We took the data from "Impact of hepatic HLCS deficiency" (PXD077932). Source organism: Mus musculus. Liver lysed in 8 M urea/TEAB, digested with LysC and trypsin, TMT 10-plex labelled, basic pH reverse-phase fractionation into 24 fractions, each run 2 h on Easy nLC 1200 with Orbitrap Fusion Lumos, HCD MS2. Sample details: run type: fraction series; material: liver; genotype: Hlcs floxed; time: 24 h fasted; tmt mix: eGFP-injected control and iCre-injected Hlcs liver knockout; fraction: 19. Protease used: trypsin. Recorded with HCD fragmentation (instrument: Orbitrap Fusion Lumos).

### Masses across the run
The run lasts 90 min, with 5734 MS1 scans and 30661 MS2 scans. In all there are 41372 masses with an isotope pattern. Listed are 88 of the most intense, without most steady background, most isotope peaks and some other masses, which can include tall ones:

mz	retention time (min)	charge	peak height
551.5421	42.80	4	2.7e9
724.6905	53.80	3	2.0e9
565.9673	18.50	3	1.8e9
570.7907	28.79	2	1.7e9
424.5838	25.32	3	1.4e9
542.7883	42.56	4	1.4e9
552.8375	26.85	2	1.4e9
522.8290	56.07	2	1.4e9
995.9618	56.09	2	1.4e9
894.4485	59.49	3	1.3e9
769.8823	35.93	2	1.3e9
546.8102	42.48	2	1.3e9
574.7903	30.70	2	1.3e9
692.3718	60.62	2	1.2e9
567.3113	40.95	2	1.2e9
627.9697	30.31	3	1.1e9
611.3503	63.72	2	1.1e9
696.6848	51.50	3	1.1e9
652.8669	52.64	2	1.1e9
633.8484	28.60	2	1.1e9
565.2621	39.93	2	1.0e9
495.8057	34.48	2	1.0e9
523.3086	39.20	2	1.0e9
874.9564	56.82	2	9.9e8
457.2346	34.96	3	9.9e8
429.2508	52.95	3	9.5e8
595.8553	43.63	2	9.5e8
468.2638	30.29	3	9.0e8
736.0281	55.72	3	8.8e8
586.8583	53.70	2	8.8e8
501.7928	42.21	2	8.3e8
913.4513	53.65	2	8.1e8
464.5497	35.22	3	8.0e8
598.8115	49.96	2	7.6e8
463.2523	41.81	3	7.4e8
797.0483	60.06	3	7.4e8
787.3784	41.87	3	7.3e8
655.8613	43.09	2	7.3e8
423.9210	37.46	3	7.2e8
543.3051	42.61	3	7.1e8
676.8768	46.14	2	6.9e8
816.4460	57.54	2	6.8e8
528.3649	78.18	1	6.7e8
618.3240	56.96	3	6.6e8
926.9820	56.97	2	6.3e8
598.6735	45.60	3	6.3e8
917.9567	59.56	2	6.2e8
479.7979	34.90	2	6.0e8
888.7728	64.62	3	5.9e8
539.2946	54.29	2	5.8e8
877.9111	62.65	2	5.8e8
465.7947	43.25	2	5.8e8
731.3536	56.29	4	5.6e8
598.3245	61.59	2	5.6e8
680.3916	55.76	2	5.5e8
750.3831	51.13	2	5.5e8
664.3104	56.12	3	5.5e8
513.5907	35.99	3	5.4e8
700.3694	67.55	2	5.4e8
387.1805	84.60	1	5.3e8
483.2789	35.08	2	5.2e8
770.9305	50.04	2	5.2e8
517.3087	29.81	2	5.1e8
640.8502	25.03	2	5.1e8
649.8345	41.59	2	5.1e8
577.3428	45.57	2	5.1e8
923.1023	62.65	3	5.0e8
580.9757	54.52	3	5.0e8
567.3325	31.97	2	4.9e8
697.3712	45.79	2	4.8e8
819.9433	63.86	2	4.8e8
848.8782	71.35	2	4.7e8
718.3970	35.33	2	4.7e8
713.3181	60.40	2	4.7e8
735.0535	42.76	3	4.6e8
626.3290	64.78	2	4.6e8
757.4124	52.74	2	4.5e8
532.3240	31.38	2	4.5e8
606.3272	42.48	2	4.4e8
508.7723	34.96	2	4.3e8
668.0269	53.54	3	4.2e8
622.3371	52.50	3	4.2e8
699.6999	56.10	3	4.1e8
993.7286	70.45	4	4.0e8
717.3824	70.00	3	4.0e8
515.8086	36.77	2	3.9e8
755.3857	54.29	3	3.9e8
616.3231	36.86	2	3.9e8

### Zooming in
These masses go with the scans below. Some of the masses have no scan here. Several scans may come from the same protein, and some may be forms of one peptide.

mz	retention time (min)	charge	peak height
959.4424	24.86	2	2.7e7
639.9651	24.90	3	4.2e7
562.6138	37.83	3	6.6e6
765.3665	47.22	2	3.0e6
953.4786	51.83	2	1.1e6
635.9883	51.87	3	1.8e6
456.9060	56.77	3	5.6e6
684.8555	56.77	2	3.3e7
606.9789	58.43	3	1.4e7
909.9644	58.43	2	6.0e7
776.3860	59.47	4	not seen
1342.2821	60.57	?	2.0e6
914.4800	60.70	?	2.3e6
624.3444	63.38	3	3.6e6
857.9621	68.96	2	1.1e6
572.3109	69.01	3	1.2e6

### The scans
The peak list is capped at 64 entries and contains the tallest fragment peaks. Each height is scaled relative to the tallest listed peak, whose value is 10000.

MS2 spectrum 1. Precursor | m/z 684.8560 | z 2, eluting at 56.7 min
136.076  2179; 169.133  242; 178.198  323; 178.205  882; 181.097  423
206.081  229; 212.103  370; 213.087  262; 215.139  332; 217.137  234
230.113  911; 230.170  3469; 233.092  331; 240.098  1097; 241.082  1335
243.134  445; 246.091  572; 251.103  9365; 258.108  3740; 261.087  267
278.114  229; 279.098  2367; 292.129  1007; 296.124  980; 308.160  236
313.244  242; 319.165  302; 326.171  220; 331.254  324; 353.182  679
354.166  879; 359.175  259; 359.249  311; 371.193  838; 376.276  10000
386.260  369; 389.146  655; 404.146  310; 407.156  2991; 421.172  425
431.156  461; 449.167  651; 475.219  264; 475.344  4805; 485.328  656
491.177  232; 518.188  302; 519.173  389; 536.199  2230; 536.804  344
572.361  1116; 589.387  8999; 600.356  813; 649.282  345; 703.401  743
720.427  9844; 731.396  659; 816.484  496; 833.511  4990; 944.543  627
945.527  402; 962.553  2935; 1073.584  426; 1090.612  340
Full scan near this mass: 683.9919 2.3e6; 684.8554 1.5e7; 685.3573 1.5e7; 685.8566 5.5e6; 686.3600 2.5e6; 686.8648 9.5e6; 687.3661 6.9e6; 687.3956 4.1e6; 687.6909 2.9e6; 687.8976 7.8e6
ID: DYQELMNVK(+229.16), 0.99
Source protein: Keratin, type II cytoskeletal 2 epidermal (KRT2, P35908, Homo sapiens) (or a close relative), a common contaminant
Ion assignments: [(376.276, "y1 +K(+229.16)"), (475.344, "y2 +V"), (589.387, "y3 +N"), (720.427, "y4 +M"), (833.511, "y5 +L"), (962.553, "y6 +E"), (1090.612, "y7 +Q"), (279.098, "b2 +DY"), (407.156, "b3 +Q"), (536.199, "b4 +E"), (649.282, "b5 +L"), (359.249, "y1-NH3"), (572.361, "y3-NH3"), (703.401, "y4-NH3"), (816.484, "y5-NH3"), (944.543, "y6-H2O"), (945.527, "y6-NH3"), (1073.584, "y7-NH3"), (536.804, "y7-H2O^2"), (261.087, "b2-H2O"), (389.146, "b3-H2O"), (518.188, "b4-H2O"), (519.173, "b4-NH3"), (251.103, "a2"), (215.139, "internal-EL-CO"), (230.113, "internal-QE-CO"), (240.098, "internal-QE-H2O"), (243.134, "internal-EL"), (246.091, "internal-MN"), (258.108, "internal-QE"), (292.129, "internal-YQ"), (353.182, "internal-QEL-H2O"), (359.175, "internal-LMN"), (371.193, "internal-QEL"), (421.172, "internal-YQE"), (136.076, "imm. Y"), (230.170, "whole tag")]

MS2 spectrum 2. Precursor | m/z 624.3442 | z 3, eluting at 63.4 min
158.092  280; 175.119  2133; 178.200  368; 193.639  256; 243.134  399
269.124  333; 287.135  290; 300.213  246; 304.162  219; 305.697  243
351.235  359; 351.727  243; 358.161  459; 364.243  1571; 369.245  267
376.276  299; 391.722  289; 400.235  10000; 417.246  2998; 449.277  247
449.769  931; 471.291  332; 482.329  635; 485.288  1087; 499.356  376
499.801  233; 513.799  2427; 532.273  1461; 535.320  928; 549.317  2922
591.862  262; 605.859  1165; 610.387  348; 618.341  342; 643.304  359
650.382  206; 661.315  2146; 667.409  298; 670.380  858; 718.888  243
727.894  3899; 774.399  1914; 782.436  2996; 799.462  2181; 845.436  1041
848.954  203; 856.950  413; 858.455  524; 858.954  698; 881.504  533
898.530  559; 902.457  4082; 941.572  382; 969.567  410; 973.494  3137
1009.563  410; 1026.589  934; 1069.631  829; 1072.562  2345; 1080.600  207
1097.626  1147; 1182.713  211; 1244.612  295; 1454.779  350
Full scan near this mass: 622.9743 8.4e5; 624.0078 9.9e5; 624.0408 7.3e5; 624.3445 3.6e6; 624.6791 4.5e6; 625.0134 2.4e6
ID: (+229.16)-RLQGDVAGALEDLER, 0.99
Source protein: Tetratricopeptide repeat protein 36 (Ttc36, Q8VBW8)
Ion assignments: [(175.119, "y1 +R"), (304.162, "y2 +E"), (417.246, "y3 +L"), (532.273, "y4 +D"), (661.315, "y5 +E"), (774.399, "y6 +L"), (845.436, "y7 +A"), (902.457, "y8 +G"), (973.494, "y9 +A"), (1072.562, "y10 +V"), (1244.612, "y12 +GD"), (193.639, "b1^2 +(+229.16)-R"), (499.356, "b2 +L"), (799.462, "b5 +QGD"), (400.235, "b5^2"), (898.530, "b6 +V"), (449.769, "b6^2"), (969.567, "b7 +A"), (485.288, "b7^2"), (1026.589, "b8 +G"), (513.799, "b8^2"), (1097.626, "b9 +A"), (549.317, "b9^2"), (605.859, "b10^2 +L"), (670.380, "b11^2 +E"), (1454.779, "b12 +D"), (727.894, "b12^2"), (848.954, "b14^2 +LE"), (158.092, "y1-NH3"), (287.135, "y2-NH3"), (643.304, "y5-H2O"), (482.329, "b2-NH3"), (610.387, "b3-NH3"), (305.697, "b3-NH3^2"), (667.409, "b4-NH3"), (782.436, "b5-NH3"), (391.722, "b5-NH3^2"), (881.504, "b6-NH3"), (1009.563, "b8-NH3"), (1080.600, "b9-NH3"), (718.888, "b12-H2O^2"), (941.572, "a7"), (1069.631, "a9"), (618.341, "parent-H2O^3"), (243.134, "internal-LE"), (358.161, "internal-LED")]

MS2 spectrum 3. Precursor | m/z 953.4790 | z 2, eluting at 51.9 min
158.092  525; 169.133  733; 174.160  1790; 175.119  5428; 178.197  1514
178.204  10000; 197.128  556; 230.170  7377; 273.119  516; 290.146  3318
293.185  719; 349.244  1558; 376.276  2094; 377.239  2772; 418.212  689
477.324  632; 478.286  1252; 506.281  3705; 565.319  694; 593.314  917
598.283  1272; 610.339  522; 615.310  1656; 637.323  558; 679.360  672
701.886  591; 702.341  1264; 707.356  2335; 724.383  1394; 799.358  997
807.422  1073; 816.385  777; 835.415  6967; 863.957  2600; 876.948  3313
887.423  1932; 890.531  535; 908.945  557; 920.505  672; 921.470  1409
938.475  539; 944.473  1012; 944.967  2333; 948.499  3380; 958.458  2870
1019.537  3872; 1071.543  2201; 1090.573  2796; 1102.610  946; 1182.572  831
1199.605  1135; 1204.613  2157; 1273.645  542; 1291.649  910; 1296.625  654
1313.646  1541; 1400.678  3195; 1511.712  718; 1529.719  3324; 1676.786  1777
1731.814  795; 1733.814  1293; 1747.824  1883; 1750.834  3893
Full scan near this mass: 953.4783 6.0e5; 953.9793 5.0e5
ID: (+229.16)-FESNQLAANSPVEDR, 0.99
Source protein: [Pyruvate dehydrogenase [acetyl-transferring]]-phosphatase 2, mitochondrial (Pdp2, Q504M2)
Ion assignments: [(175.119, "y1 +R"), (290.146, "y2 +D"), (615.310, "y5 +PVE"), (702.341, "y6 +S"), (816.385, "y7 +N"), (887.423, "y8 +A"), (958.458, "y9 +A"), (1071.543, "y10 +L"), (1199.605, "y11 +Q"), (1313.646, "y12 +N"), (1400.678, "y13 +S"), (1529.719, "y14 +E"), (377.239, "b1 +(+229.16)-F"), (506.281, "b2 +E"), (593.314, "b3 +S"), (707.356, "b4 +N"), (835.415, "b5 +Q"), (948.499, "b6 +L"), (1019.537, "b7 +A"), (1090.573, "b8 +A"), (1204.613, "b9 +N"), (1291.649, "b10 +S"), (158.092, "y1-NH3"), (273.119, "y2-NH3"), (598.283, "y5-NH3"), (799.358, "y7-NH3"), (1182.572, "y11-NH3"), (1296.625, "y12-NH3"), (1511.712, "y14-H2O"), (1273.645, "b10-H2O"), (349.244, "a1"), (478.286, "a2"), (565.319, "a3"), (679.360, "a4"), (807.422, "a5"), (920.505, "a6"), (944.473, "parent-H2O^2"), (944.967, "parent-NH3^2"), (169.133, "internal-PV-CO"), (197.128, "internal-PV"), (230.170, "whole tag")]

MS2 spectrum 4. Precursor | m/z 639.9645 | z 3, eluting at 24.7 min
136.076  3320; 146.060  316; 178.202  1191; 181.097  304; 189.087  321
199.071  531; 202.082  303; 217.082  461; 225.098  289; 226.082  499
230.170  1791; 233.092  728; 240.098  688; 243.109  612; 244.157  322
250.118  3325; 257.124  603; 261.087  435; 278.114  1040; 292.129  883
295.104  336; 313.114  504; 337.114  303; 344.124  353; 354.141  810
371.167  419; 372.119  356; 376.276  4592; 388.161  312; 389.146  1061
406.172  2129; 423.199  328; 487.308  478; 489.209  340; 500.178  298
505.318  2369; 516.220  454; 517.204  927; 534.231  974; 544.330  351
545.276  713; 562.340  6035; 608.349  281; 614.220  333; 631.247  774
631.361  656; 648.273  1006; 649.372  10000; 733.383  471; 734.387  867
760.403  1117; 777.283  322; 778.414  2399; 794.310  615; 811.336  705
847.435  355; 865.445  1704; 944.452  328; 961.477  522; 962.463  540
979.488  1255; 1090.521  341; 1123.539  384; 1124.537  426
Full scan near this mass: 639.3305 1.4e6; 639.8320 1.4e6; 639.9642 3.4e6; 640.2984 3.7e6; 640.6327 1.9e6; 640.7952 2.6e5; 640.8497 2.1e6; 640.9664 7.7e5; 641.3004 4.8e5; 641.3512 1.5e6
ID: NYQQNYQNSESGEK(+229.16), 0.99
Source protein: Y-box-binding protein 1 (Ybx1, P62960)
Ion assignments: [(376.276, "y1 +K(+229.16)"), (505.318, "y2 +E"), (562.340, "y3 +G"), (649.372, "y4 +S"), (778.414, "y5 +E"), (865.445, "y6 +S"), (979.488, "y7 +N"), (278.114, "b2 +NY"), (406.172, "b3 +Q"), (534.231, "b4 +Q"), (648.273, "b5 +N"), (811.336, "b6 +Y"), (487.308, "y2-H2O"), (244.157, "y2-H2O^2"), (544.330, "y3-H2O"), (631.361, "y4-H2O"), (760.403, "y5-H2O"), (847.435, "y6-H2O"), (961.477, "y7-H2O"), (962.463, "y7-NH3"), (1090.521, "y8-NH3"), (545.276, "y8-H2O^2"), (261.087, "b2-NH3"), (388.161, "b3-H2O"), (389.146, "b3-NH3"), (516.220, "b4-H2O"), (517.204, "b4-NH3"), (631.247, "b5-NH3"), (794.310, "b6-NH3"), (250.118, "a2"), (189.087, "internal-SE-CO"), (199.071, "internal-SE-H2O"), (202.082, "internal-NS"), (217.082, "internal-SE"), (243.109, "internal-QN"), (257.124, "internal-QQ"), (292.129, "internal-YQ"), (371.167, "internal-QQN"), (136.076, "imm. Y"), (230.170, "whole tag")]

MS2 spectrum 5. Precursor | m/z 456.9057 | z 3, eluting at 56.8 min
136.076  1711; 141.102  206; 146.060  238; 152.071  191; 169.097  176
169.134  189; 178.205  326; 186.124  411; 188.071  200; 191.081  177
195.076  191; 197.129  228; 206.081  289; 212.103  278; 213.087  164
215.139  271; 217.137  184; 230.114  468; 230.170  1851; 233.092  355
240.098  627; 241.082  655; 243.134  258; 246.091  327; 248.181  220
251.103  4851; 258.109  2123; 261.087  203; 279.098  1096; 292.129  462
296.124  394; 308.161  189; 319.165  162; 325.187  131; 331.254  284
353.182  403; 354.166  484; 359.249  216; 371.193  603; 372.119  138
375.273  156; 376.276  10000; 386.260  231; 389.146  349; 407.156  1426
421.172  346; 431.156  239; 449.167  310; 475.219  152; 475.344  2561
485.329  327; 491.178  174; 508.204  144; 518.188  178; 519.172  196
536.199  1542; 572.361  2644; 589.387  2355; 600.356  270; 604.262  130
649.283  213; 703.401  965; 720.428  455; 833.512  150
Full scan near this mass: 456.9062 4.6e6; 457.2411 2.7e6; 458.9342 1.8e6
The same neutral mass as scan 1, in a different charge state and at about the same time. Shared peaks include that scan's b3, b4, b5, y1, y2, y3, y4 and y5.
ID: DYQELMNVK(+229.16), 0.99
Source protein: Keratin, type II cytoskeletal 2 epidermal (KRT2, P35908, Homo sapiens) (or a close relative), a common contaminant
Ion assignments: [(376.276, "y1 +K(+229.16)"), (475.344, "y2 +V"), (589.387, "y3 +N"), (720.428, "y4 +M"), (833.512, "y5 +L"), (279.098, "b2 +DY"), (407.156, "b3 +Q"), (536.199, "b4 +E"), (649.283, "b5 +L"), (359.249, "y1-NH3"), (572.361, "y3-NH3"), (703.401, "y4-NH3"), (261.087, "b2-H2O"), (389.146, "b3-H2O"), (518.188, "b4-H2O"), (519.172, "b4-NH3"), (251.103, "a2"), (508.204, "a4"), (215.139, "internal-EL-CO"), (230.114, "internal-QE-CO"), (240.098, "internal-QE-H2O"), (243.134, "internal-EL"), (246.091, "internal-MN"), (258.109, "internal-QE"), (292.129, "internal-YQ"), (353.182, "internal-QEL-H2O"), (371.193, "internal-QEL"), (421.172, "internal-YQE"), (136.076, "imm. Y"), (230.170, "whole tag")]

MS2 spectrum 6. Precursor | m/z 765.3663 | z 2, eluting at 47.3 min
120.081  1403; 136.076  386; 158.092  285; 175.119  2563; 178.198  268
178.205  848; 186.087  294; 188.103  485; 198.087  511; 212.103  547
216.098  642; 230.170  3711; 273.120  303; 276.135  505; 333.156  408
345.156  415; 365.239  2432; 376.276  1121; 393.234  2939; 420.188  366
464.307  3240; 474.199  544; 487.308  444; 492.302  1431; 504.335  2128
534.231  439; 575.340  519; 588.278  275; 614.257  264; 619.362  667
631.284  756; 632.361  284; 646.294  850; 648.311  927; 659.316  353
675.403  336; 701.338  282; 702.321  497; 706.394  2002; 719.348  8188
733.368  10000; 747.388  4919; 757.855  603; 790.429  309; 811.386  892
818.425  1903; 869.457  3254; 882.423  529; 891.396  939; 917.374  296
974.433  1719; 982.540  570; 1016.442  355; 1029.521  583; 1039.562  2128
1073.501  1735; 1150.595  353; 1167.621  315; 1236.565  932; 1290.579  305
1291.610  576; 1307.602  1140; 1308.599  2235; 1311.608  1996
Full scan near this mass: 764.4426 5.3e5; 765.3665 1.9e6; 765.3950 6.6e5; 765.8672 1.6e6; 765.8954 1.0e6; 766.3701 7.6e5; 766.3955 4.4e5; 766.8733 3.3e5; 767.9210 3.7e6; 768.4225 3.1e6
ID: (+229.16)-YVM(+15.99)GDAPNFDR, 0.99
Source protein: Glutathione S-transferase Mu 3 (Gstm3, P19639)
Ion assignments: [(175.119, "y1 +R"), (648.311, "y5"), (719.348, "y6 +A"), (891.396, "y8 +GD"), (393.234, "b1 +(+229.16)-Y"), (492.302, "b2 +V"), (811.386, "b5 +M(+15.99)GD"), (882.423, "b6 +A"), (158.092, "y1-NH3"), (273.120, "y2-NH3"), (420.188, "y3-NH3"), (534.231, "y4-NH3"), (631.284, "y5-NH3"), (701.338, "y6-H2O"), (702.321, "y6-NH3"), (974.433, "y9-CH4SO"), (1073.501, "y10-CH4SO"), (575.340, "b3-CH4SO"), (632.361, "b4-CH4SO"), (747.388, "b5-CH4SO"), (818.425, "b6-CH4SO"), (1029.521, "b8-CH4SO"), (1291.610, "b10-CH4SO"), (365.239, "a1"), (464.307, "a2"), (733.368, "parent-CH4SO^2"), (474.199, "internal-PNFD"), (120.081, "imm. F"), (136.076, "imm. Y"), (230.170, "whole tag")]

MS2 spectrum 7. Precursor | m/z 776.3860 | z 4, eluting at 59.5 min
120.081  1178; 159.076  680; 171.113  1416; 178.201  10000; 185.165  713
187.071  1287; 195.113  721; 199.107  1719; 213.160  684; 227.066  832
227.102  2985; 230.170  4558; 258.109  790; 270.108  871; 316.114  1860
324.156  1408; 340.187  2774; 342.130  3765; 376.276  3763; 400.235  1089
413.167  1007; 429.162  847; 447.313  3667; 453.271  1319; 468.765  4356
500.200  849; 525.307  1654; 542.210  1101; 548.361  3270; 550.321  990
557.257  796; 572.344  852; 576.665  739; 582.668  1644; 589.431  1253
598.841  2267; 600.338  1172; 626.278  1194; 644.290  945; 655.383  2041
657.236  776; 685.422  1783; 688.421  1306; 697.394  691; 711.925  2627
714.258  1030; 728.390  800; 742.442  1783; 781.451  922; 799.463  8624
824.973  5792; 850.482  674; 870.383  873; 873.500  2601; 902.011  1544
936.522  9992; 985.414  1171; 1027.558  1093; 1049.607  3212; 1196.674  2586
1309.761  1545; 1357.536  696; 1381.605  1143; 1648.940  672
ID: IGEEQSPEDAEDGPPELLFIHGGHTAK(+229.16), 0.99
Source protein: Histone-binding protein RBBP4 (Rbbp4, Q60972)
Ion assignments: [(376.276, "y1 +K(+229.16)"), (447.313, "y2 +A"), (548.361, "y3 +T"), (685.422, "y4 +H"), (742.442, "y5 +G"), (799.463, "y6 +G"), (400.235, "y6^2"), (936.522, "y7 +H"), (468.765, "y7^2"), (1049.607, "y8 +I"), (525.307, "y8^2"), (1196.674, "y9 +F"), (598.841, "y9^2"), (1309.761, "y10 +L"), (655.383, "y10^2"), (711.925, "y11^2 +L"), (1648.940, "y13 +PE"), (824.973, "y13^2"), (550.321, "y13^3"), (873.500, "y14^2 +P"), (582.668, "y14^3"), (902.011, "y15^2 +G"), (171.113, "b2 +IG"), (557.257, "b5 +EEQ"), (644.290, "b6 +S"), (870.383, "b8 +PE"), (985.414, "b9 +D"), (1357.536, "b13"), (781.451, "y6-H2O"), (626.278, "b6-H2O"), (159.076, "internal-GE-CO"), (187.071, "internal-GE"), (195.113, "internal-PP"), (199.107, "internal-PE-CO"), (227.102, "internal-PE"), (258.109, "internal-EQ"), (270.108, "internal-DGP"), (316.114, "internal-GEE"), (324.156, "internal-PPE"), (340.187, "internal-PEL"), (342.130, "internal-PED"), (413.167, "internal-PEDA"), (429.162, "internal-SPED"), (453.271, "internal-PELL"), (542.210, "internal-PEDAE"), (600.338, "internal-PELLF"), (657.236, "internal-PEDAED"), (697.394, "internal-PPELLF"), (120.081, "imm. F"), (230.170, "whole tag")]

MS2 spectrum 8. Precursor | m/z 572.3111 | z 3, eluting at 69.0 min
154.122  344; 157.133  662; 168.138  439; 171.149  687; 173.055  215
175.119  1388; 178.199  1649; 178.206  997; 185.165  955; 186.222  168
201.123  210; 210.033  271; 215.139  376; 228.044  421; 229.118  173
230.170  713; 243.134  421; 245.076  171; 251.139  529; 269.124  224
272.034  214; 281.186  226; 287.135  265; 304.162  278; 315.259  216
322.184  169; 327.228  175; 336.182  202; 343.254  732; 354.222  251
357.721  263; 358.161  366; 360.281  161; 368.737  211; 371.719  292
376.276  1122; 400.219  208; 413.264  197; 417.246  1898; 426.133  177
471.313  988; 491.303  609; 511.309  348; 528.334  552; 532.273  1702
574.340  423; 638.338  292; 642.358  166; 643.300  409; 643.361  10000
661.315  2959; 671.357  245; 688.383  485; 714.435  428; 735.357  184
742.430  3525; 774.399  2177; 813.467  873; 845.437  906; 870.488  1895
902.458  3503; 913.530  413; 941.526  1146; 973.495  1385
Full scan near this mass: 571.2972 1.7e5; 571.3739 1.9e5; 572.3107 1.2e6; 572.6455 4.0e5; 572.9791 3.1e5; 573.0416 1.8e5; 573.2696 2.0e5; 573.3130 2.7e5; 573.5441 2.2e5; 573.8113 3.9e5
Relative to scan 2, this peptide measures about 156.10 Da lighter. Shared peaks include scan 2's y2, y3, y4, y5, y6, y7, y8 and y9. Shifted by that mass: that scan's b2 to 343.254 (b1 here), b5 to 643.361 (b4 here), b6 to 742.430 (b5 here), b7 to 813.467 (b6 here), b8 to 870.488 (b7 here).
ID: (+229.16)-LQGDVAGALEDLER, 0.99
Source protein: Tetratricopeptide repeat protein 36 (Ttc36, Q8VBW8)
Ion assignments: [(175.119, "y1 +R"), (304.162, "y2 +E"), (417.246, "y3 +L"), (532.273, "y4 +D"), (661.315, "y5 +E"), (774.399, "y6 +L"), (845.437, "y7 +A"), (902.458, "y8 +G"), (973.495, "y9 +A"), (343.254, "b1 +(+229.16)-L"), (471.313, "b2 +Q"), (528.334, "b3 +G"), (643.361, "b4 +D"), (742.430, "b5 +V"), (813.467, "b6 +A"), (870.488, "b7 +G"), (941.526, "b8 +A"), (287.135, "y2-NH3"), (400.219, "y3-NH3"), (643.300, "y5-H2O"), (511.309, "b3-NH3"), (315.259, "a1"), (714.435, "a5"), (913.530, "a8"), (173.055, "internal-GD"), (201.123, "internal-DL-CO"), (215.139, "internal-LE-CO"), (229.118, "internal-DL"), (243.134, "internal-LE"), (245.076, "internal-ED"), (358.161, "internal-LED"), (230.170, "whole tag")]

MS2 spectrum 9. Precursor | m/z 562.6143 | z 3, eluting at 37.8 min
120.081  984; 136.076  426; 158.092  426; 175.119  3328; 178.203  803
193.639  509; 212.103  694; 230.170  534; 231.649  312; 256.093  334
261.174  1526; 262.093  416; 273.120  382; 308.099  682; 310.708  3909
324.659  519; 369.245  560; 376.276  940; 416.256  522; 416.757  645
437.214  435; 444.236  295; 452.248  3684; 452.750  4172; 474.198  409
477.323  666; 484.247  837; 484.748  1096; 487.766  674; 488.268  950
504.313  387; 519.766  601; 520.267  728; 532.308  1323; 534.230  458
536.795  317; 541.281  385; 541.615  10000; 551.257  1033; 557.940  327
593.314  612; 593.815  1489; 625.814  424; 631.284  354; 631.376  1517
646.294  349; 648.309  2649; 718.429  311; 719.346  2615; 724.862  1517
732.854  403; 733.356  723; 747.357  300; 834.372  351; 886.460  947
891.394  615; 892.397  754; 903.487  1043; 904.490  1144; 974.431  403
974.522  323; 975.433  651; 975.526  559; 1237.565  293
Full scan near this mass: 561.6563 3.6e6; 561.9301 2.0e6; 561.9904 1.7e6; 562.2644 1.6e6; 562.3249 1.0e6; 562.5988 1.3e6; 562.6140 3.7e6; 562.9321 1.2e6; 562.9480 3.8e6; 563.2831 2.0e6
Compared with scan 6, the neutral mass is about 156.10 Da heavier. The peaks in common include that scan's y1, y5, y6 and y8.
ID: (+229.16)-RYVM(+15.99)GDAPNFDR, 0.99
Source protein: Glutathione S-transferase Mu 3 (Gstm3, P19639)
Ion assignments: [(175.119, "y1 +R"), (437.214, "y3 +FD"), (551.257, "y4 +N"), (648.309, "y5 +P"), (324.659, "y5^2"), (719.346, "y6 +A"), (834.372, "y7 +D"), (891.394, "y8 +G"), (193.639, "b1^2 +(+229.16)-R"), (484.247, "b6^2"), (519.766, "b7^2 +A"), (158.092, "y1-NH3"), (273.120, "y2-NH3"), (534.230, "y4-NH3"), (631.284, "y5-NH3"), (974.431, "y9-CH4SO"), (532.308, "b2-NH3"), (631.376, "b3-NH3"), (903.487, "b6-CH4SO"), (974.522, "b7-CH4SO"), (747.357, "b11-H2O^2"), (541.281, "parent-CH4SO^3"), (474.198, "internal-PNFD"), (120.081, "imm. F"), (136.076, "imm. Y"), (230.170, "whole tag"), (520.267, "b7^2 13C"), (904.490, "b6-CH4SO 13C")]

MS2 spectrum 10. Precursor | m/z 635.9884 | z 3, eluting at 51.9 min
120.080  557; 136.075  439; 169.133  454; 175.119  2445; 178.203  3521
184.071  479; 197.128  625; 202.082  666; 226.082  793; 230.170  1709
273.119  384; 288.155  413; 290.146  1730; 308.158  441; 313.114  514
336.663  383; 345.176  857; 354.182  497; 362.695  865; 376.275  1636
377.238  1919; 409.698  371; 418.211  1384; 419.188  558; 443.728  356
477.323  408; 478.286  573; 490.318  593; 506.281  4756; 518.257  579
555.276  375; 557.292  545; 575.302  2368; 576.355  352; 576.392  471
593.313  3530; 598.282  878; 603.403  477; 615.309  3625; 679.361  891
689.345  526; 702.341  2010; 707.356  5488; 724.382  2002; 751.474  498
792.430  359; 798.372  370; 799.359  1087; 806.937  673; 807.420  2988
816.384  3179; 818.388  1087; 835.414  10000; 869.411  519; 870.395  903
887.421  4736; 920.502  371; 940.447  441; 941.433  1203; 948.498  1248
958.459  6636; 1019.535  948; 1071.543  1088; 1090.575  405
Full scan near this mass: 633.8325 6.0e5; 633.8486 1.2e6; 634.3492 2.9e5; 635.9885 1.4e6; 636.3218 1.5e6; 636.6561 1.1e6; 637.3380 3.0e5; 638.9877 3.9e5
The same neutral mass as scan 3, at another charge and at about the same time. Recurring here: that scan's y1, y2, y5, y6, y7, y8, y9 and y10.
ID: (+229.16)-FESNQLAANSPVEDR, 0.99
Source protein: [Pyruvate dehydrogenase [acetyl-transferring]]-phosphatase 2, mitochondrial (Pdp2, Q504M2)
Ion assignments: [(175.119, "y1 +R"), (290.146, "y2 +D"), (419.188, "y3 +E"), (518.257, "y4 +V"), (615.309, "y5 +P"), (308.158, "y5^2"), (702.341, "y6 +S"), (816.384, "y7 +N"), (887.421, "y8 +A"), (958.459, "y9 +A"), (1071.543, "y10 +L"), (377.238, "b1 +(+229.16)-F"), (506.281, "b2 +E"), (593.313, "b3 +S"), (707.356, "b4 +N"), (835.414, "b5 +Q"), (948.498, "b6 +L"), (1019.535, "b7 +A"), (1090.575, "b8 +A"), (273.119, "y2-NH3"), (598.282, "y5-NH3"), (798.372, "y7-H2O"), (799.359, "y7-NH3"), (869.411, "y8-H2O"), (870.395, "y8-NH3"), (940.447, "y9-H2O"), (941.433, "y9-NH3"), (575.302, "b3-H2O"), (689.345, "b4-H2O"), (818.388, "b5-NH3"), (478.286, "a2"), (679.361, "a4"), (807.420, "a5"), (920.502, "a6"), (169.133, "internal-PV-CO"), (184.071, "internal-SN-H2O"), (197.128, "internal-PV"), (202.082, "internal-SN"), (120.080, "imm. F"), (230.170, "whole tag")]

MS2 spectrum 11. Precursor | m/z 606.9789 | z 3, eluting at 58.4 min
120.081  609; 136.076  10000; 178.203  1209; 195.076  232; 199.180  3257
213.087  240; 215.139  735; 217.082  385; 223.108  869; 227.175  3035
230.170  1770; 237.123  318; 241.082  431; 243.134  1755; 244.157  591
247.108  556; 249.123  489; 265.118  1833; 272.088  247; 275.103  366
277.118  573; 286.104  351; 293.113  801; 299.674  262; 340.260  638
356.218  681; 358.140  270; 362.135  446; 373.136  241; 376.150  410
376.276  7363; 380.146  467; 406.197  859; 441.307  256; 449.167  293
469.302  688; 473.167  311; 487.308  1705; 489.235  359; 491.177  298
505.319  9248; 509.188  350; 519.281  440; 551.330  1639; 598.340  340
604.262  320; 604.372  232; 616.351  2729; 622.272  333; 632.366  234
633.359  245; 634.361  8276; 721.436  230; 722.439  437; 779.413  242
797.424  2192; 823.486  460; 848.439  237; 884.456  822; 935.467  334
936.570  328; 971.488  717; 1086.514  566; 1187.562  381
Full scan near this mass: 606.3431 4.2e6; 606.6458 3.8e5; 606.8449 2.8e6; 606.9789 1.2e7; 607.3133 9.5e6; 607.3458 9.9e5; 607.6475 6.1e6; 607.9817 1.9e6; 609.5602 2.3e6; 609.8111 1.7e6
ID: LLLEYTDSSYEEK(+229.16), 0.99
Source protein: Glutathione S-transferase Mu 3 (Gstm3, P19639)
Ion assignments: [(376.276, "y1 +K(+229.16)"), (505.319, "y2 +E"), (634.361, "y3 +E"), (797.424, "y4 +Y"), (884.456, "y5 +S"), (971.488, "y6 +S"), (1086.514, "y7 +D"), (1187.562, "y8 +T"), (227.175, "b2 +LL"), (340.260, "b3 +L"), (469.302, "b4 +E"), (632.366, "b5 +Y"), (848.439, "b7 +TD"), (935.467, "b8 +S"), (487.308, "y2-H2O"), (244.157, "y2-H2O^2"), (616.351, "y3-H2O"), (779.413, "y4-H2O"), (199.180, "a2"), (441.307, "a4"), (604.372, "a5"), (215.139, "internal-LE-CO"), (217.082, "internal-TD"), (237.123, "internal-YT-CO"), (243.134, "internal-LE"), (247.108, "internal-YT-H2O"), (265.118, "internal-YT"), (275.103, "internal-EY-H2O"), (293.113, "internal-EY"), (356.218, "internal-LLE"), (362.135, "internal-YTD-H2O"), (380.146, "internal-YTD"), (406.197, "internal-LEY"), (509.188, "internal-EYTD"), (519.281, "internal-LLEY"), (136.076, "imm. Y"), (230.170, "whole tag")]

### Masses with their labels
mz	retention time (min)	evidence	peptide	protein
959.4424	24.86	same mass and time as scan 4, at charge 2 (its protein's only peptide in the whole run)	NYQQNYQNSESGEK(+229.16)	Ybx1 (rests on one peptide)
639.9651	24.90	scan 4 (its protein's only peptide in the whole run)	NYQQNYQNSESGEK(+229.16)	Ybx1 (rests on one peptide)
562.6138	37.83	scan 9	(+229.16)-RYVM(+15.99)GDAPNFDR	Gstm3
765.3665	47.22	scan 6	(+229.16)-YVM(+15.99)GDAPNFDR	Gstm3
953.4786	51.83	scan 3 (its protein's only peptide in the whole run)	(+229.16)-FESNQLAANSPVEDR	Pdp2 (rests on one peptide)
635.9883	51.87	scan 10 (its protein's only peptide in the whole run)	(+229.16)-FESNQLAANSPVEDR	Pdp2 (rests on one peptide)
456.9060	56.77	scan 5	DYQELMNVK(+229.16)	KRT2 of Homo sapiens (or a close relative), a contaminant
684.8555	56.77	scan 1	DYQELMNVK(+229.16)	KRT2 of Homo sapiens (or a close relative), a contaminant
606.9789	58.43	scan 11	LLLEYTDSSYEEK(+229.16)	Gstm3
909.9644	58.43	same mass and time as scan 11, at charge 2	LLLEYTDSSYEEK(+229.16)	Gstm3
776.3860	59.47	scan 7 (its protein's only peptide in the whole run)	IGEEQSPEDAEDGPPELLFIHGGHTAK(+229.16)	Rbbp4 (rests on one peptide)
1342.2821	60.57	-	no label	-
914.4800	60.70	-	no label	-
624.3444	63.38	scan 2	(+229.16)-RLQGDVAGALEDLER	Ttc36
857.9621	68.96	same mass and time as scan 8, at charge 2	(+229.16)-LQGDVAGALEDLER	Ttc36
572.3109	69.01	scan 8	(+229.16)-LQGDVAGALEDLER	Ttc36

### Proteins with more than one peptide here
- Scans 2 and 8: 2 peptides of Tetratricopeptide repeat protein 36 (Ttc36, Q8VBW8). These scans cover residues 93-107 of its 186 residues.
- Scans 6, 9 and 11: 3 peptides of Glutathione S-transferase Mu 3 (Gstm3, P19639). These scans cover residues 19-43 of its 218 residues.